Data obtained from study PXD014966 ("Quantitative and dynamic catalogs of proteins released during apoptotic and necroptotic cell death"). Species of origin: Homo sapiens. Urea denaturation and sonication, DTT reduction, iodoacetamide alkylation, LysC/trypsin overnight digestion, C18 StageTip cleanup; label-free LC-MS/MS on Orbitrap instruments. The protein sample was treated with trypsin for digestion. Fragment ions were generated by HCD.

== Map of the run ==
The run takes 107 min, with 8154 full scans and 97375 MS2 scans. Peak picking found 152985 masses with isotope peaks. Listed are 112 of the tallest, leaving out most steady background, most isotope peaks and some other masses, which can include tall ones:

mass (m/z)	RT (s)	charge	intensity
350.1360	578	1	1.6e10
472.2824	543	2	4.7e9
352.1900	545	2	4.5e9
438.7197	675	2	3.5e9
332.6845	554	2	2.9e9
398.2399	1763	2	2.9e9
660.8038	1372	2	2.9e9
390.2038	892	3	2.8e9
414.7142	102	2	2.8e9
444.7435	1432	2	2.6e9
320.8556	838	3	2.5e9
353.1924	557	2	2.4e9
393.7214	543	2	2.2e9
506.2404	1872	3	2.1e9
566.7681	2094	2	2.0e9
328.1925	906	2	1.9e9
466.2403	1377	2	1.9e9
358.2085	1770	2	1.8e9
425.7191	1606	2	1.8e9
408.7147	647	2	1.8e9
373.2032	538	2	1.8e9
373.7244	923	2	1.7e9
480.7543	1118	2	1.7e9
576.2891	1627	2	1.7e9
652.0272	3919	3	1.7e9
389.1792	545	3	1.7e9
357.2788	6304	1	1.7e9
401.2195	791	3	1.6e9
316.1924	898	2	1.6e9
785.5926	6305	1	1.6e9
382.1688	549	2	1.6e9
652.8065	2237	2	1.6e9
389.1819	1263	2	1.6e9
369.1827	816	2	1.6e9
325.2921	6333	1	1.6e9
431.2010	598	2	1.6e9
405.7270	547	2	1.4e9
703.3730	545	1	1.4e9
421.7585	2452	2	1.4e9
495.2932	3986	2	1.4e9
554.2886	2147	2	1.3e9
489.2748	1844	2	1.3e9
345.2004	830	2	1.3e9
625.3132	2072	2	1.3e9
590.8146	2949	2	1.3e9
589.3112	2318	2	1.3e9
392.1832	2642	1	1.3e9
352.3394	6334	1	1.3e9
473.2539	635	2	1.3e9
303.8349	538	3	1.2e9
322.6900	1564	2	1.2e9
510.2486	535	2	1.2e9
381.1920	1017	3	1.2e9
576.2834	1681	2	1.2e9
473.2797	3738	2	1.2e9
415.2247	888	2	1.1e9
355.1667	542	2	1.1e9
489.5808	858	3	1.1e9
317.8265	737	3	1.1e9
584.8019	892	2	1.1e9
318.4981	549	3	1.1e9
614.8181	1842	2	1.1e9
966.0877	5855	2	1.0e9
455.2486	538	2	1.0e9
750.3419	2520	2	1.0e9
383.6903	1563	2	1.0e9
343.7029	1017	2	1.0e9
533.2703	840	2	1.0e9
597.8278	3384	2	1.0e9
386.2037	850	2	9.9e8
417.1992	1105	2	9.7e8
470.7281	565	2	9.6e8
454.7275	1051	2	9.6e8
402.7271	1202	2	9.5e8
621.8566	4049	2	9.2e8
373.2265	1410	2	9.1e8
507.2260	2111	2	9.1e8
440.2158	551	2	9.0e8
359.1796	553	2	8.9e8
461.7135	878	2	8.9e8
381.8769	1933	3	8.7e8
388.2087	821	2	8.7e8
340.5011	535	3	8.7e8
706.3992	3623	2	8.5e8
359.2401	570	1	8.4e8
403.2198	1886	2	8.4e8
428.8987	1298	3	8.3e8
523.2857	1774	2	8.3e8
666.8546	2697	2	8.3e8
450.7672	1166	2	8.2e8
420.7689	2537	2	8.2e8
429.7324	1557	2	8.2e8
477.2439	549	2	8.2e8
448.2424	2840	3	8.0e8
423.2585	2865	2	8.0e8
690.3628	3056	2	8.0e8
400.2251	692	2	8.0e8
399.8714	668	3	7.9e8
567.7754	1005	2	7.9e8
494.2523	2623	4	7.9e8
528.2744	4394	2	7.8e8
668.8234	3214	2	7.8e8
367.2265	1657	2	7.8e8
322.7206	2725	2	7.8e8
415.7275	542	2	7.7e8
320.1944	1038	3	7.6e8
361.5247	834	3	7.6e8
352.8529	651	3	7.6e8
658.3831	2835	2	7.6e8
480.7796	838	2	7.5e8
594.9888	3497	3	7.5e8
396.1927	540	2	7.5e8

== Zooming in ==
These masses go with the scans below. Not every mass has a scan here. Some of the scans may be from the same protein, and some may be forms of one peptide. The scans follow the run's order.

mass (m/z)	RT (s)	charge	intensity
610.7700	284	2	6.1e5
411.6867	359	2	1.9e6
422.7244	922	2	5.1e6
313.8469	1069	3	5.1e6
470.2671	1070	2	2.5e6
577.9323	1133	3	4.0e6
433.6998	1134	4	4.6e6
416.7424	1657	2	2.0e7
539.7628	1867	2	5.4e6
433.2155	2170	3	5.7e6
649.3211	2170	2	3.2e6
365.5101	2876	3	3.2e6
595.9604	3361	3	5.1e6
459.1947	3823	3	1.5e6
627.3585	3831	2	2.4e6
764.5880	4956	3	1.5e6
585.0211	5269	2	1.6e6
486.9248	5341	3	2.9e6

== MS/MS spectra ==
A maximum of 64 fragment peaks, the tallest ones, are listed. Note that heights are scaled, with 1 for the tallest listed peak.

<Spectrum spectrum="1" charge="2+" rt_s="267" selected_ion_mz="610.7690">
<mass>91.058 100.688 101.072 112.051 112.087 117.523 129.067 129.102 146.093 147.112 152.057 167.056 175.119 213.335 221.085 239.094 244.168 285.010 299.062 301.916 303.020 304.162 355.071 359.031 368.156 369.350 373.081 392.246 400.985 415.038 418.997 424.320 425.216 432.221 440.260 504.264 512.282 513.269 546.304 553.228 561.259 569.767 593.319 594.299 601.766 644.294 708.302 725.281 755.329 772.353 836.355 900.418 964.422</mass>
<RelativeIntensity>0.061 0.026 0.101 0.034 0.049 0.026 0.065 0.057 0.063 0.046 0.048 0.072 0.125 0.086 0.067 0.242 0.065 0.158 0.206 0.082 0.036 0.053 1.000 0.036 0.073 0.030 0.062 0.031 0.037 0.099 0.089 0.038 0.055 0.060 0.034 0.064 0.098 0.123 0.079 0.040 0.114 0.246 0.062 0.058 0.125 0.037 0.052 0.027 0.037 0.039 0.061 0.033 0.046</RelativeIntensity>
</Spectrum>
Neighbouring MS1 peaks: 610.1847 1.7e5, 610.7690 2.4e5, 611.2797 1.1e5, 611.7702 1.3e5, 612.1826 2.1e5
ID: QQQQM(ox)EQER
Posterior probability: 0.99
What each peak is: 101.072 is a1 | 112.087 is Imm-R-17 | 175.119 is y1 | 304.162 is y2 | 368.156 is b3-17 | 432.221 is y3 | 561.259 is y4 | 601.766 is parent-18^2+ | 708.302 is y5 | 836.355 is y6 | 900.418 is y7-64 | 964.422 is y7

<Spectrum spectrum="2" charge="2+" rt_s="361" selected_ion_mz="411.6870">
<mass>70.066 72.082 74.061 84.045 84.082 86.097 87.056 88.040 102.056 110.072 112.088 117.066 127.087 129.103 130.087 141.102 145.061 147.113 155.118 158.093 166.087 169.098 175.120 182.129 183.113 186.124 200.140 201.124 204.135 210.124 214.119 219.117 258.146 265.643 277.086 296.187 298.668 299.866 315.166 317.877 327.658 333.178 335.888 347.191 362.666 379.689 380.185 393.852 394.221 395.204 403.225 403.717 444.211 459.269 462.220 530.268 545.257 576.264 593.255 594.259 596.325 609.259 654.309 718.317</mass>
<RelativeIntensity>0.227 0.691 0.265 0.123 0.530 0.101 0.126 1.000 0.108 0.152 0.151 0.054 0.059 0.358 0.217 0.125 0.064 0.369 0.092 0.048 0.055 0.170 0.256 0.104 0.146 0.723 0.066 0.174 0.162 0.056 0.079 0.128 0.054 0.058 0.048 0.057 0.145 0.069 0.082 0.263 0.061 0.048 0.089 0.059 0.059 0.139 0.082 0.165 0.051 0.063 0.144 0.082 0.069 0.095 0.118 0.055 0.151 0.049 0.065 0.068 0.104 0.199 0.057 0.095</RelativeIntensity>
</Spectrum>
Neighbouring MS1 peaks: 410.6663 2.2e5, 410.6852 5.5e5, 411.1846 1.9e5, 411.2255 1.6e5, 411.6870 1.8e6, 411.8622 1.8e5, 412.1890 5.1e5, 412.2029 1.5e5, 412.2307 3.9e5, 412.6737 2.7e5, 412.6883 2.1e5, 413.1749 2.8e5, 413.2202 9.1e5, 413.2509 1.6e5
ID: NVM(ox)EEGK
Posterior probability: 0.99
What each peak is: 72.082 is Imm-V | 84.045 is Imm-E-18 | 84.082 is Imm-K-17 | 87.056 is a1 | 102.056 is Imm-E | 129.103 is y1-18 | 130.087 is y1-17 | 147.113 is y1 | 186.124 is a2 | 204.135 is y2 | 214.119 is b2 | 315.166 is y3-18 | 333.178 is y3 | 379.689 is parent-64^2+ | 444.211 is y4-18 | 462.220 is y4 | 545.257 is y5-64 | 609.259 is y5

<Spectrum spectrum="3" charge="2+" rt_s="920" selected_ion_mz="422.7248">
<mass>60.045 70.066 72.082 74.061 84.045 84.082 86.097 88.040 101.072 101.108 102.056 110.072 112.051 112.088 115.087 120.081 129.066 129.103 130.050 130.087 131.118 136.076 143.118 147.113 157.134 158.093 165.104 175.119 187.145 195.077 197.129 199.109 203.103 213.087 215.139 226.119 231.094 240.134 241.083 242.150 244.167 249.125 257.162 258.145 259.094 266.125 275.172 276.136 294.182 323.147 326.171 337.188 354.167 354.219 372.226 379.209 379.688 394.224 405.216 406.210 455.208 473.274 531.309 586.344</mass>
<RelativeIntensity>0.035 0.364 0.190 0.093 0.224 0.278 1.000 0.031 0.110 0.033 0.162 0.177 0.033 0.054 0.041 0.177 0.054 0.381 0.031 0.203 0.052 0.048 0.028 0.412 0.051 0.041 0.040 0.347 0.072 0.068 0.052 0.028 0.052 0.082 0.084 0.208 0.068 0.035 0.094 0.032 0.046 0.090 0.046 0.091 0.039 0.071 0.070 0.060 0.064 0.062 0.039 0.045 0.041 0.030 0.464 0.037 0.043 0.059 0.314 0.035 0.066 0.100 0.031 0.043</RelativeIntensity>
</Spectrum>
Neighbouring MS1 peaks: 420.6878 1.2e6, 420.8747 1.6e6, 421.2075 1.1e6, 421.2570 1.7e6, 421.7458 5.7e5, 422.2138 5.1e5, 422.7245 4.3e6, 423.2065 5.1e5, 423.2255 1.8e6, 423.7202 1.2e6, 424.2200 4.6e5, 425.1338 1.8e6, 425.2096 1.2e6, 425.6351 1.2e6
ID: EELTPQK
Posterior probability: 0.99
What each peak is: 70.066 is Imm-P | 74.061 is Imm-T | 84.045 is Imm-E-18 | 84.082 is Imm-K-17 | 86.097 is Imm-L/I | 101.072 is Imm-Q | 101.108 is Imm-K | 102.056 is a1 | 129.103 is y1-18 | 130.087 is y1-17 | 147.113 is y1 | 187.145 is internal-LT-28 | 197.129 is internal-LT-18 | 199.109 is internal-TP | 215.139 is internal-LT | 226.119 is internal-PQ | 241.083 is b2-18 | 257.162 is y2-18 | 258.145 is y2-17 | 259.094 is b2 | 275.172 is y2 | 354.167 is b3-18 | 372.226 is y3 | 473.274 is y4

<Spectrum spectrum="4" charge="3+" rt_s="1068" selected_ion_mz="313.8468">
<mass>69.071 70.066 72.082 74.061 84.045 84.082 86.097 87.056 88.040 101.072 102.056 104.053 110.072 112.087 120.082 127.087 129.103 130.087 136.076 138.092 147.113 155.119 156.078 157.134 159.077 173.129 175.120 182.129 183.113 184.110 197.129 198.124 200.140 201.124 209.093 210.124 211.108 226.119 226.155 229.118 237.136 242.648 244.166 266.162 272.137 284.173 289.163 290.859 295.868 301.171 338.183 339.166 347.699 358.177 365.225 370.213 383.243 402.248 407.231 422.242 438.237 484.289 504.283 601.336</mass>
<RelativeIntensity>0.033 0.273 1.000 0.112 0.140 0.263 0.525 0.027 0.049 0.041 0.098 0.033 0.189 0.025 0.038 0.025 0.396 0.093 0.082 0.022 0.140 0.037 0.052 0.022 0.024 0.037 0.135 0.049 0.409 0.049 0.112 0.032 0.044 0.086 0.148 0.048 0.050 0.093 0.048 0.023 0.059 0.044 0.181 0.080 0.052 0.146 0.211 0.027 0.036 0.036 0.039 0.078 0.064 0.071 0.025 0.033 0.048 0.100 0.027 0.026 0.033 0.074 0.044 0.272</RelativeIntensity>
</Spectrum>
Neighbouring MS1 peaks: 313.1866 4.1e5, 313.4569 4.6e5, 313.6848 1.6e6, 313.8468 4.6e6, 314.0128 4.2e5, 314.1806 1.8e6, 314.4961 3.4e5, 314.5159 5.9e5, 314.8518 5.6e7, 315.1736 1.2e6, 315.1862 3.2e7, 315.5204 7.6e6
ID: QVEVTVHK
Posterior probability: 0.99
What each peak is: 72.082 is Imm-V | 74.061 is y1^2+ | 84.045 is Imm-E-18 | 84.082 is Imm-K-17 | 101.072 is a1 | 102.056 is Imm-E | 110.072 is Imm-H | 129.103 is y1-18 | 130.087 is y1-17 | 147.113 is y1 | 200.140 is a2 | 210.124 is b2-18 | 211.108 is b2-17 | 242.648 is y4^2+ | 266.162 is y2-18 | 284.173 is y2 | 338.183 is internal-TVH | 339.166 is b3-18 | 347.699 is y6-18^2+ | 383.243 is y3 | 438.237 is b4-18 | 484.289 is y4

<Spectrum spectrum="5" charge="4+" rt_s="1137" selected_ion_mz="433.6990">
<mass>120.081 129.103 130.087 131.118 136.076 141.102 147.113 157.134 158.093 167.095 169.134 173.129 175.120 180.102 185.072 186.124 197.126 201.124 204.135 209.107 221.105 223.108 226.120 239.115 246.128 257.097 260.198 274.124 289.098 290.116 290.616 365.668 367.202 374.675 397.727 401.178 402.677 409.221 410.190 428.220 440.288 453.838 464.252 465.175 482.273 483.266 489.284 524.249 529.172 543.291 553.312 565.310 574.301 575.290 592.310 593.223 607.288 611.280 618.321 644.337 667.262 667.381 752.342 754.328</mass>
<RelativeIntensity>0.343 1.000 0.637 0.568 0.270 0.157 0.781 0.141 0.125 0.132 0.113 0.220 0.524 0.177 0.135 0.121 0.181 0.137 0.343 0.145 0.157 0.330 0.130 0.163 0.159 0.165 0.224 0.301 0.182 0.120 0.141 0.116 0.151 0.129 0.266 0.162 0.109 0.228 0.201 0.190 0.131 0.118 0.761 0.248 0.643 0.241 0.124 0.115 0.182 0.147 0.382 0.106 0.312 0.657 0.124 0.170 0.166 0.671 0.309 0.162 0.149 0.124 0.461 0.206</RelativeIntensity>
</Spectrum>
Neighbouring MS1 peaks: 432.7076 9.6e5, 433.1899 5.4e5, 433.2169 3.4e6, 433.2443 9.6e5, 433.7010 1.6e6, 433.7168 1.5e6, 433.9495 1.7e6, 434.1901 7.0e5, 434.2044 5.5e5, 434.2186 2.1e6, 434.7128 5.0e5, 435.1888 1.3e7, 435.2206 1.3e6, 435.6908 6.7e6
ID: HM(ox)EDTHPDHQDILK
Posterior probability: 0.90
What each peak is: 129.103 is y1-18 | 130.087 is y1-17 | 147.113 is y1 | 221.105 is b2-64 | 260.198 is y2 | 453.838 is b11^3+ | 465.175 is b4-64 | 483.266 is y8^2+ | 529.172 is b4
Another precursor seems to contribute: RLPDAHSDYAR (3+, m/z 434.22): 175.120 is y1 | 409.221 is y3 | 482.273 is b4 | 524.249 is y4 | 553.312 is b5 | 611.280 is y5

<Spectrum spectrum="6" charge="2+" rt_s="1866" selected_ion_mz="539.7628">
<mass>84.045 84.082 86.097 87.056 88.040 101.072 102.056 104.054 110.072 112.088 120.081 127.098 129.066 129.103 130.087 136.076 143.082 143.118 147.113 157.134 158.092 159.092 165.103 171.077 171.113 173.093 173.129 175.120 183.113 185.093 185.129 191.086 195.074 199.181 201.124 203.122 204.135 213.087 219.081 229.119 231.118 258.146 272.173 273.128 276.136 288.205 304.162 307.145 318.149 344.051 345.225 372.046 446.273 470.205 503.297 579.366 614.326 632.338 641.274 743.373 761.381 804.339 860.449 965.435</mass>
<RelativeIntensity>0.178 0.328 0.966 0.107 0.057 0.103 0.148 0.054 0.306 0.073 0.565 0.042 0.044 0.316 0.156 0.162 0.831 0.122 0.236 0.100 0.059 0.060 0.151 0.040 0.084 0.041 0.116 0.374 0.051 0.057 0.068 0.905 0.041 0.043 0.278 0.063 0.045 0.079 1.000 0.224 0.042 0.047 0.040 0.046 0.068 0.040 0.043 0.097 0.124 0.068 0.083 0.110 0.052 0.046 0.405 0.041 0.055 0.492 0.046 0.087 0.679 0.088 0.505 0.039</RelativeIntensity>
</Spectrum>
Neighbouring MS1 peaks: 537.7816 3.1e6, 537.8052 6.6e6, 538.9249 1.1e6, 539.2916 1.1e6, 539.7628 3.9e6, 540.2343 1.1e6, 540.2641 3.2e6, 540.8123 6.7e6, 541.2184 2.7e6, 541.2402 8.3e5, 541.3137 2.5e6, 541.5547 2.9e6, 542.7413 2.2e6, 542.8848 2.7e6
ID: SMVEEGTGLR
Posterior probability: 0.99
What each peak is: 84.045 is Imm-E-18 | 86.097 is Imm-L/I | 102.056 is Imm-E | 104.054 is Imm-M | 112.088 is Imm-R-17 | 143.118 is internal-GL-28 | 158.092 is y1-17 | 171.113 is internal-GL | 175.120 is y1 | 191.086 is a2 | 201.124 is internal-VE-28 | 203.122 is internal-MV-28 | 219.081 is b2 | 229.119 is internal-VE | 231.118 is internal-MV | 288.205 is y2 | 318.149 is b3 | 345.225 is y3 | 446.273 is y4 | 503.297 is y5 | 614.326 is y6-18 | 632.338 is y6 | 743.373 is y7-18 | 761.381 is y7 | 860.449 is y8

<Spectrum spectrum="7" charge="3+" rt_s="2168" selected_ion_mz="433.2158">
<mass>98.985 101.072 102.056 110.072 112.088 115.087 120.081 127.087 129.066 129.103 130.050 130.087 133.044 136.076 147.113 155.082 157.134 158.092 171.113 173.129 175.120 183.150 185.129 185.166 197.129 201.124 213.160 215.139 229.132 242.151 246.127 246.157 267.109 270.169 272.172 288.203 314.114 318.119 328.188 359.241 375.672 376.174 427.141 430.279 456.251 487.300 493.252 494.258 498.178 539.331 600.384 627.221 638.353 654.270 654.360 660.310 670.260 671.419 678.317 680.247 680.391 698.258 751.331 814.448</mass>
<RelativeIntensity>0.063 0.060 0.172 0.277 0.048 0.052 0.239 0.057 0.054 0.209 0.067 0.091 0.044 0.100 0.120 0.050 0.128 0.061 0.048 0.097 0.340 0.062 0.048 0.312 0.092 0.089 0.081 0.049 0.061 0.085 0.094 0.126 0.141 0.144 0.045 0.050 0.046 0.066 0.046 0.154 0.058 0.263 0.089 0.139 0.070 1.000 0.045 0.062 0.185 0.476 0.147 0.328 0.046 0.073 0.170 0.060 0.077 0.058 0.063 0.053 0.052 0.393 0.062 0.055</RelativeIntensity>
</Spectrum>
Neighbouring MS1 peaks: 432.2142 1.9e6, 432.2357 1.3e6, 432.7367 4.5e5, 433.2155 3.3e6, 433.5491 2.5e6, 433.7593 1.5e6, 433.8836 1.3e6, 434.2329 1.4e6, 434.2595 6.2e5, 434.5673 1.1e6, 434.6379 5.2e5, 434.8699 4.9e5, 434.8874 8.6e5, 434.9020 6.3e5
ID: HEC(cam)AEALGAIAR
Posterior probability: 0.99
What each peak is: 101.072 is internal-GA-28 | 102.056 is Imm-E | 110.072 is Imm-H | 112.088 is Imm-R-17 | 129.066 is internal-GA | 133.044 is Imm-C(cam) | 157.134 is internal-AL-28 | 158.092 is y1-17 | 171.113 is internal-LG | 175.120 is y1 | 185.129 is internal-AL | 229.132 is y2-17 | 242.151 is internal-ALG | 246.157 is y2 | 267.109 is b2 | 314.114 is b5^2+ | 359.241 is y3 | 427.141 is b3 | 430.279 is y4 | 487.300 is y5 | 498.178 is b4 | 600.384 is y6 | 627.221 is b5 | 670.260 is a6 | 671.419 is y7 | 680.247 is b6-18 | 698.258 is b6

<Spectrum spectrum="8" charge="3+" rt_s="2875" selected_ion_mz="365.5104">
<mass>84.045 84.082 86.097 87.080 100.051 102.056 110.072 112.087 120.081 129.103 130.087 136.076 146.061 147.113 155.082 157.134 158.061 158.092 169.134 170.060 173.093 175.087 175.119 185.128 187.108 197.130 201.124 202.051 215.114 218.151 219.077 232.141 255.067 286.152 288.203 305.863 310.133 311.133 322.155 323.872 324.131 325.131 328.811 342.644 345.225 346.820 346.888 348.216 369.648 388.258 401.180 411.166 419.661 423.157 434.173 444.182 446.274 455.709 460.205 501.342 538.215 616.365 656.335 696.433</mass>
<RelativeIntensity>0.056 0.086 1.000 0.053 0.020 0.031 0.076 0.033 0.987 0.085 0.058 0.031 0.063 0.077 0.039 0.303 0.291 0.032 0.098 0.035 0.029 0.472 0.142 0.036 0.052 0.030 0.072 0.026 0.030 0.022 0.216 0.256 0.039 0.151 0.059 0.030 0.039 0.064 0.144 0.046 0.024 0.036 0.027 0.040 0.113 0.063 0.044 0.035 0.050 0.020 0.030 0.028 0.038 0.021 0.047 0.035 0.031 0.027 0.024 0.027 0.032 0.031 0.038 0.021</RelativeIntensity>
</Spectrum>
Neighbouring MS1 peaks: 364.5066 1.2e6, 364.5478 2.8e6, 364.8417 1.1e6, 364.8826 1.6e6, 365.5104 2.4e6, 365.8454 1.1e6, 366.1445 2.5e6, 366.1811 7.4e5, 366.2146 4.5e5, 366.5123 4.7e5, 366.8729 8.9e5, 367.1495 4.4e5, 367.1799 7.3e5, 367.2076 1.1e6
Compared with scan 6, the neutral mass is about 16.00 Da heavier. Recurring here: that scan's y1, y2, y3 and y4.
ID: SM(ox)VEEGTGLR
Posterior probability: 0.60
What each peak is: 84.045 is Imm-E-18 | 86.097 is Imm-L/I | 102.056 is Imm-E | 112.087 is Imm-R-17 | 158.092 is y1-17 | 175.119 is y1 | 288.203 is y2 | 345.225 is y3 | 446.274 is y4

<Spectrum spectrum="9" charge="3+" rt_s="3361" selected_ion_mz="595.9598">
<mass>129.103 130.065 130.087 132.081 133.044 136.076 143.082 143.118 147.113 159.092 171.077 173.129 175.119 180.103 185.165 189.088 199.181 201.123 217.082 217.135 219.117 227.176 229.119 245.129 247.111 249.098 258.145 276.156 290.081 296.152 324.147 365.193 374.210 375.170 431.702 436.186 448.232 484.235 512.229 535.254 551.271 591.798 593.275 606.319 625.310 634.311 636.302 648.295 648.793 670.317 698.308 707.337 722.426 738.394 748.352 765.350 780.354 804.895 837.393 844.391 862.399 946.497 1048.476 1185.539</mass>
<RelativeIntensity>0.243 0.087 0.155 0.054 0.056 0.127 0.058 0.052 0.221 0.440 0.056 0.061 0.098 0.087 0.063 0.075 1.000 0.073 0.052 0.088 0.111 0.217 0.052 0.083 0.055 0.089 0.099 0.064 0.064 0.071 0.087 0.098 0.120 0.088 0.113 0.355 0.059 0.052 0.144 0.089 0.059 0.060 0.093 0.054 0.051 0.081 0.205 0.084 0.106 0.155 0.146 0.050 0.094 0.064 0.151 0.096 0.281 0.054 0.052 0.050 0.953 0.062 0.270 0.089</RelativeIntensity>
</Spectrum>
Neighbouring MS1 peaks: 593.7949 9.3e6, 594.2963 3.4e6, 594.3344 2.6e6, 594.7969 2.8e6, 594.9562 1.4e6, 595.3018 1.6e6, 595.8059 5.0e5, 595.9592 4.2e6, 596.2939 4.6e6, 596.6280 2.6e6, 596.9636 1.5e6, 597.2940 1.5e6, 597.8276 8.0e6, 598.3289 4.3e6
ID: LIM(ox)VQHWPETVC(cam)EK
Posterior probability: 0.99
What each peak is: 129.103 is y1-18 | 130.087 is y1-17 | 133.044 is Imm-C(cam) | 147.113 is y1 | 159.092 is Imm-W | 173.129 is internal-TV-28 | 199.181 is a2 | 201.123 is internal-TV | 219.117 is internal-M(ox)V-28 | 227.176 is b2 | 247.111 is internal-M(ox)V | 258.145 is y2-18 | 276.156 is y2 | 290.081 is internal-C(cam)E | 296.152 is internal-HW-28 | 324.147 is internal-HW | 365.193 is internal-VQH | 374.210 is b3 | 375.170 is internal-M(ox)VQ | 431.702 is y7^2+ | 436.186 is y3 | 512.229 is internal-M(ox)VQH | 535.254 is y4 | 551.271 is internal-VQHW | 593.275 is y9^2+ | 636.302 is y5 | 648.295 is y10-18^2+ | 648.793 is y10-17^2+ | 738.394 is b6 | 748.352 is y12-64^2+ | 765.350 is y6 | 780.354 is y12^2+ | 844.391 is y7-18 | 862.399 is y7 | 1048.476 is y8 | 1185.539 is y9

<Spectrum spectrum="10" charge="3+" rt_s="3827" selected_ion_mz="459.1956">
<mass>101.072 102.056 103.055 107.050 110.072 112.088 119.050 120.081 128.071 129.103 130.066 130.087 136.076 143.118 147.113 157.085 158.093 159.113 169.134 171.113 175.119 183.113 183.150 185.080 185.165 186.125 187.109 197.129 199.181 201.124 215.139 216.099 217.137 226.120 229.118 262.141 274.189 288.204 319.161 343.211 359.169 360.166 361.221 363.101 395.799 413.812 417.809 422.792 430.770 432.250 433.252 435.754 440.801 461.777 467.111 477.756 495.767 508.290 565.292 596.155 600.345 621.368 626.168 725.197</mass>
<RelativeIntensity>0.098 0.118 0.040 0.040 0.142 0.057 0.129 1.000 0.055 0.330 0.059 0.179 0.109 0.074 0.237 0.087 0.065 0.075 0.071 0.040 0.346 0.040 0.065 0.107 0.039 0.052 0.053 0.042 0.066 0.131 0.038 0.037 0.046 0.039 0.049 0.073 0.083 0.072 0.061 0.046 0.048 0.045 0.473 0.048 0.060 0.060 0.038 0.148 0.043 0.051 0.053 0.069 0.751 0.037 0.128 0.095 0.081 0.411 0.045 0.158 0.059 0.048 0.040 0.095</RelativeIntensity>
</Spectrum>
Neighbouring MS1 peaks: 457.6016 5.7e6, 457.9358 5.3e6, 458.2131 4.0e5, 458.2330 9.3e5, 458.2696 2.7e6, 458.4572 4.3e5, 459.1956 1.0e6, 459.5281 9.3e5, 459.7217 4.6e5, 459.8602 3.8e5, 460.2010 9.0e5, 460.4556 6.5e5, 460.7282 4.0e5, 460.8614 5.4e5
ID: SQVEEELFSVR plus an iron(III) ion in place of three protons (+52.911 Da), site not determined
Posterior probability: 0.90
What each peak is: 101.072 is Imm-Q | 102.056 is Imm-E | 112.088 is Imm-R-17 | 120.081 is Imm-F | 158.093 is y1-17 | 175.119 is y1 | 216.099 is b2 | 274.189 is y2 | 343.211 is y3-18 | 361.221 is y3 | 508.290 is y4 | 621.368 is y5 | 626.168 is b5

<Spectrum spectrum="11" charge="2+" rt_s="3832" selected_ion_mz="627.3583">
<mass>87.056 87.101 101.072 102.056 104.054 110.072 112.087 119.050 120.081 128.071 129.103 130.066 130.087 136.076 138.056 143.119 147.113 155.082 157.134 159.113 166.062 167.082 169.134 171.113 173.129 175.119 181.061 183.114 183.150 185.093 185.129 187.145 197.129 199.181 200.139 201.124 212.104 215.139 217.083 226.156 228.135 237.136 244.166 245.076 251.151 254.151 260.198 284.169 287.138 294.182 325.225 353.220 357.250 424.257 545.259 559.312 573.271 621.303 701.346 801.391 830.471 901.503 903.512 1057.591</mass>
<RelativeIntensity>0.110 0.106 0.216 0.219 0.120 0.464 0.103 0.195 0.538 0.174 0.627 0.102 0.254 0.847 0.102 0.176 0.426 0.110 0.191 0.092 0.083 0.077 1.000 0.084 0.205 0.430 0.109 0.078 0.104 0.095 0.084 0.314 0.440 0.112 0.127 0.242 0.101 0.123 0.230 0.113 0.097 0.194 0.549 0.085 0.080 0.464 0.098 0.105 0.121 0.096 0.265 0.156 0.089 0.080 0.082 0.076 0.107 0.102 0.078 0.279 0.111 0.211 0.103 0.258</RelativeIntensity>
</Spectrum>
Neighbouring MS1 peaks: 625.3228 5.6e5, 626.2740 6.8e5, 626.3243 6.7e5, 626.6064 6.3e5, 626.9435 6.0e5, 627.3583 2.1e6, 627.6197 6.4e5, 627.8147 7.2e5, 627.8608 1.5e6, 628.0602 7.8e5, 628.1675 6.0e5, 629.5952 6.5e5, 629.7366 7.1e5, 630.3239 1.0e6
ID: PVGVAASLSDIPK
Posterior probability: 0.99
What each peak is: 129.103 is y1-18 | 130.087 is y1-17 | 147.113 is y1 | 169.134 is a2 | 197.129 is b2 | 226.156 is a3 | 228.135 is internal-GVA | 244.166 is y2 | 254.151 is b3 | 325.225 is a4 | 353.220 is b4 | 357.250 is y3 | 424.257 is b5 | 559.312 is y5 | 830.471 is y8 | 901.503 is y9 | 1057.591 is y11

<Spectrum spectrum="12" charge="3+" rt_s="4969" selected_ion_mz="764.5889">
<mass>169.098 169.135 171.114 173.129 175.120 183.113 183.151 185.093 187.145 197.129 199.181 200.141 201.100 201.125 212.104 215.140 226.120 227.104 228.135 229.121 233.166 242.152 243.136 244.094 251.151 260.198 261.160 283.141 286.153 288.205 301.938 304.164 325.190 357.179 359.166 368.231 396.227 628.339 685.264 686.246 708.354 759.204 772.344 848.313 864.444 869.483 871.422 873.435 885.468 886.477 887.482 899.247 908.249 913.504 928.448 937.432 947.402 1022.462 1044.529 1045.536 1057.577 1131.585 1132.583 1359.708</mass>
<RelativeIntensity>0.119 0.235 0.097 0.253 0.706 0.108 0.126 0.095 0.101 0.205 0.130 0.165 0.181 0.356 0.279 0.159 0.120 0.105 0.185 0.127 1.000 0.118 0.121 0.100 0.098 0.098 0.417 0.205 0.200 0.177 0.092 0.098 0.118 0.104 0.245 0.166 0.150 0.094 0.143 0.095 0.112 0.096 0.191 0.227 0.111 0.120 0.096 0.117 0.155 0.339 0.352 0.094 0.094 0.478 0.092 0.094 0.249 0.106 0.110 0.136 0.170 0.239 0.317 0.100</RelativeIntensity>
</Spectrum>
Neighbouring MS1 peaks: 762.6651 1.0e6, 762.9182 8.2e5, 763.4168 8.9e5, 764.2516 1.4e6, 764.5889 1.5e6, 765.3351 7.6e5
ID: unidentified

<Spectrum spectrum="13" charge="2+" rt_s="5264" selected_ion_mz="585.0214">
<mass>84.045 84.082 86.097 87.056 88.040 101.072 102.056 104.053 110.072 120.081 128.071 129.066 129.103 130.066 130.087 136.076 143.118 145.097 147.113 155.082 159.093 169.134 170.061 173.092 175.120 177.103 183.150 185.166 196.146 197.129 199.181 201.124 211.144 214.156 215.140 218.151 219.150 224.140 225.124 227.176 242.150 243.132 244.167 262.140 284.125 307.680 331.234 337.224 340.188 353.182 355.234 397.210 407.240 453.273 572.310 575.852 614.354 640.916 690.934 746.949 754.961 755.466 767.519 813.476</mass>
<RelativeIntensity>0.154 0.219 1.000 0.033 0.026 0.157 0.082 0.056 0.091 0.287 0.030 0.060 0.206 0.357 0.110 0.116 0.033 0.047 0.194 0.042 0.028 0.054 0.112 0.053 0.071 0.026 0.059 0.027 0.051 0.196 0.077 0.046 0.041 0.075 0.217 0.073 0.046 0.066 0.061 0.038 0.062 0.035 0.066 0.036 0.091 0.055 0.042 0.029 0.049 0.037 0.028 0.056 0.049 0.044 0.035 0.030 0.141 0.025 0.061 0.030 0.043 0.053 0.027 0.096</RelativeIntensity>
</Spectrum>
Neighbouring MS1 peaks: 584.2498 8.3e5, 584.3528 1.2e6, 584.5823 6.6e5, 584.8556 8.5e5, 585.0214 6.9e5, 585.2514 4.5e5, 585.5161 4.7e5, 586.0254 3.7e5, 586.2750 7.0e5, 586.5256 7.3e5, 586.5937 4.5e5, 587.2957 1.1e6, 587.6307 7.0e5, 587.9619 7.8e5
ID: unidentified

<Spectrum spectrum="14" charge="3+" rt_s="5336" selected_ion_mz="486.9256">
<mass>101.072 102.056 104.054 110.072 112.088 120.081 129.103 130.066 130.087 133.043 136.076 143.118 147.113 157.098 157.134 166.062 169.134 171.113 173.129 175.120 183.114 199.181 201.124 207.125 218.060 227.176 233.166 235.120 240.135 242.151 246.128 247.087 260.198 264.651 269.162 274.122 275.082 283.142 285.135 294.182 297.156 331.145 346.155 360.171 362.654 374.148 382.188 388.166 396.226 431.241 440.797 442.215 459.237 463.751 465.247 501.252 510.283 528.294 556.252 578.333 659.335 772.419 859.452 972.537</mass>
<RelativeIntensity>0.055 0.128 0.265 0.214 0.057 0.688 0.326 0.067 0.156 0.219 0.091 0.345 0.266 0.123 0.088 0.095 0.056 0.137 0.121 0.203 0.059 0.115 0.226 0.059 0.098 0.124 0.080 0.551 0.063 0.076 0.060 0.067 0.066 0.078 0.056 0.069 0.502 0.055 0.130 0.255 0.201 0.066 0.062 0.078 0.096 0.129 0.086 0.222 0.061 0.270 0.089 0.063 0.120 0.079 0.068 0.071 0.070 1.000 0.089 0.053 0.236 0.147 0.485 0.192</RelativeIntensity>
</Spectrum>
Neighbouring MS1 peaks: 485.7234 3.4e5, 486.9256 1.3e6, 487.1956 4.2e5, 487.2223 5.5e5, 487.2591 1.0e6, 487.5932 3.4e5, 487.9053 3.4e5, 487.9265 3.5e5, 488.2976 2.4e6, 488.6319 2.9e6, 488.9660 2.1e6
ID: VGGC(cam)LLSLMPHFK
Posterior probability: 0.99
What each peak is: 104.054 is Imm-M | 110.072 is Imm-H | 120.081 is Imm-F | 129.103 is a2 | 130.087 is y1-17 | 133.043 is Imm-C(cam) | 147.113 is y1 | 157.098 is b2 | 173.129 is internal-LS-28 | 183.114 is internal-LS-18 | 199.181 is internal-LL-28 | 201.124 is internal-LS | 207.125 is internal-PH-28 | 218.060 is internal-GC(cam) | 227.176 is internal-LL | 235.120 is internal-PH | 246.128 is internal-C(cam)L-28 | 264.651 is y4^2+ | 274.122 is internal-C(cam)L | 275.082 is internal-GGC(cam) | 285.135 is internal-HF | 294.182 is y2 | 331.145 is internal-GC(cam)L | 346.155 is a4 | 374.148 is b4 | 382.188 is internal-PHF | 388.166 is internal-GGC(cam)L | 431.241 is y3 | 510.283 is y4-18 | 528.294 is y4 | 659.335 is y5 | 772.419 is y6 | 859.452 is y7 | 972.537 is y8

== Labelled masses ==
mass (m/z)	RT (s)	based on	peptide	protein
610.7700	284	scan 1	QQQQM(ox)EQER	PLEC
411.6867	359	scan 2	NVM(ox)EEGK	COPB2
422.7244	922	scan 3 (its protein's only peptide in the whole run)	EELTPQK	IL32 (rests on one peptide)
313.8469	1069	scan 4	QVEVTVHK	PLEC
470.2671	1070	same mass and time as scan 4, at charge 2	QVEVTVHK	PLEC
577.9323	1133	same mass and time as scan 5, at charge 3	HM(ox)EDTHPDHQDILK	ARHGEF6
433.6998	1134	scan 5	HM(ox)EDTHPDHQDILK	ARHGEF6
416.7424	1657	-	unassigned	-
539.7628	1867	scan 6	SMVEEGTGLR	PLEC
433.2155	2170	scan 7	HEC(cam)AEALGAIAR	DOHH
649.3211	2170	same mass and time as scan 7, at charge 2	HEC(cam)AEALGAIAR	DOHH
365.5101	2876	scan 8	SM(ox)VEEGTGLR (uncertain)	PLEC, if the peptide is right
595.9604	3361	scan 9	LIM(ox)VQHWPETVC(cam)EK	RNASET2
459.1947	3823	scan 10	SQVEEELFSVR and an iron(III) ion in place of three protons (+52.911 Da), position not fixed by the fragments	PLEC
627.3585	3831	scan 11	PVGVAASLSDIPK	GSE1
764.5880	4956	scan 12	unassigned	-
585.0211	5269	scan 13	unassigned	-
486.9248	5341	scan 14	VGGC(cam)LLSLMPHFK	ARHGEF6

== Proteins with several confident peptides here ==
- Scans 1, 4, 6 and 10: 4 peptides of Plectin (PLEC, Q15149). These scans cover residues 954-961, 2361-2371, 2674-2682 and 4590-4599 of its 4684 residues. Scan 8 may belong here too.
- Scans 5 and 14: 2 peptides of Rho guanine nucleotide exchange factor 6 (ARHGEF6, Q15052). These scans cover residues 316-328 and 393-406 of its 776 residues.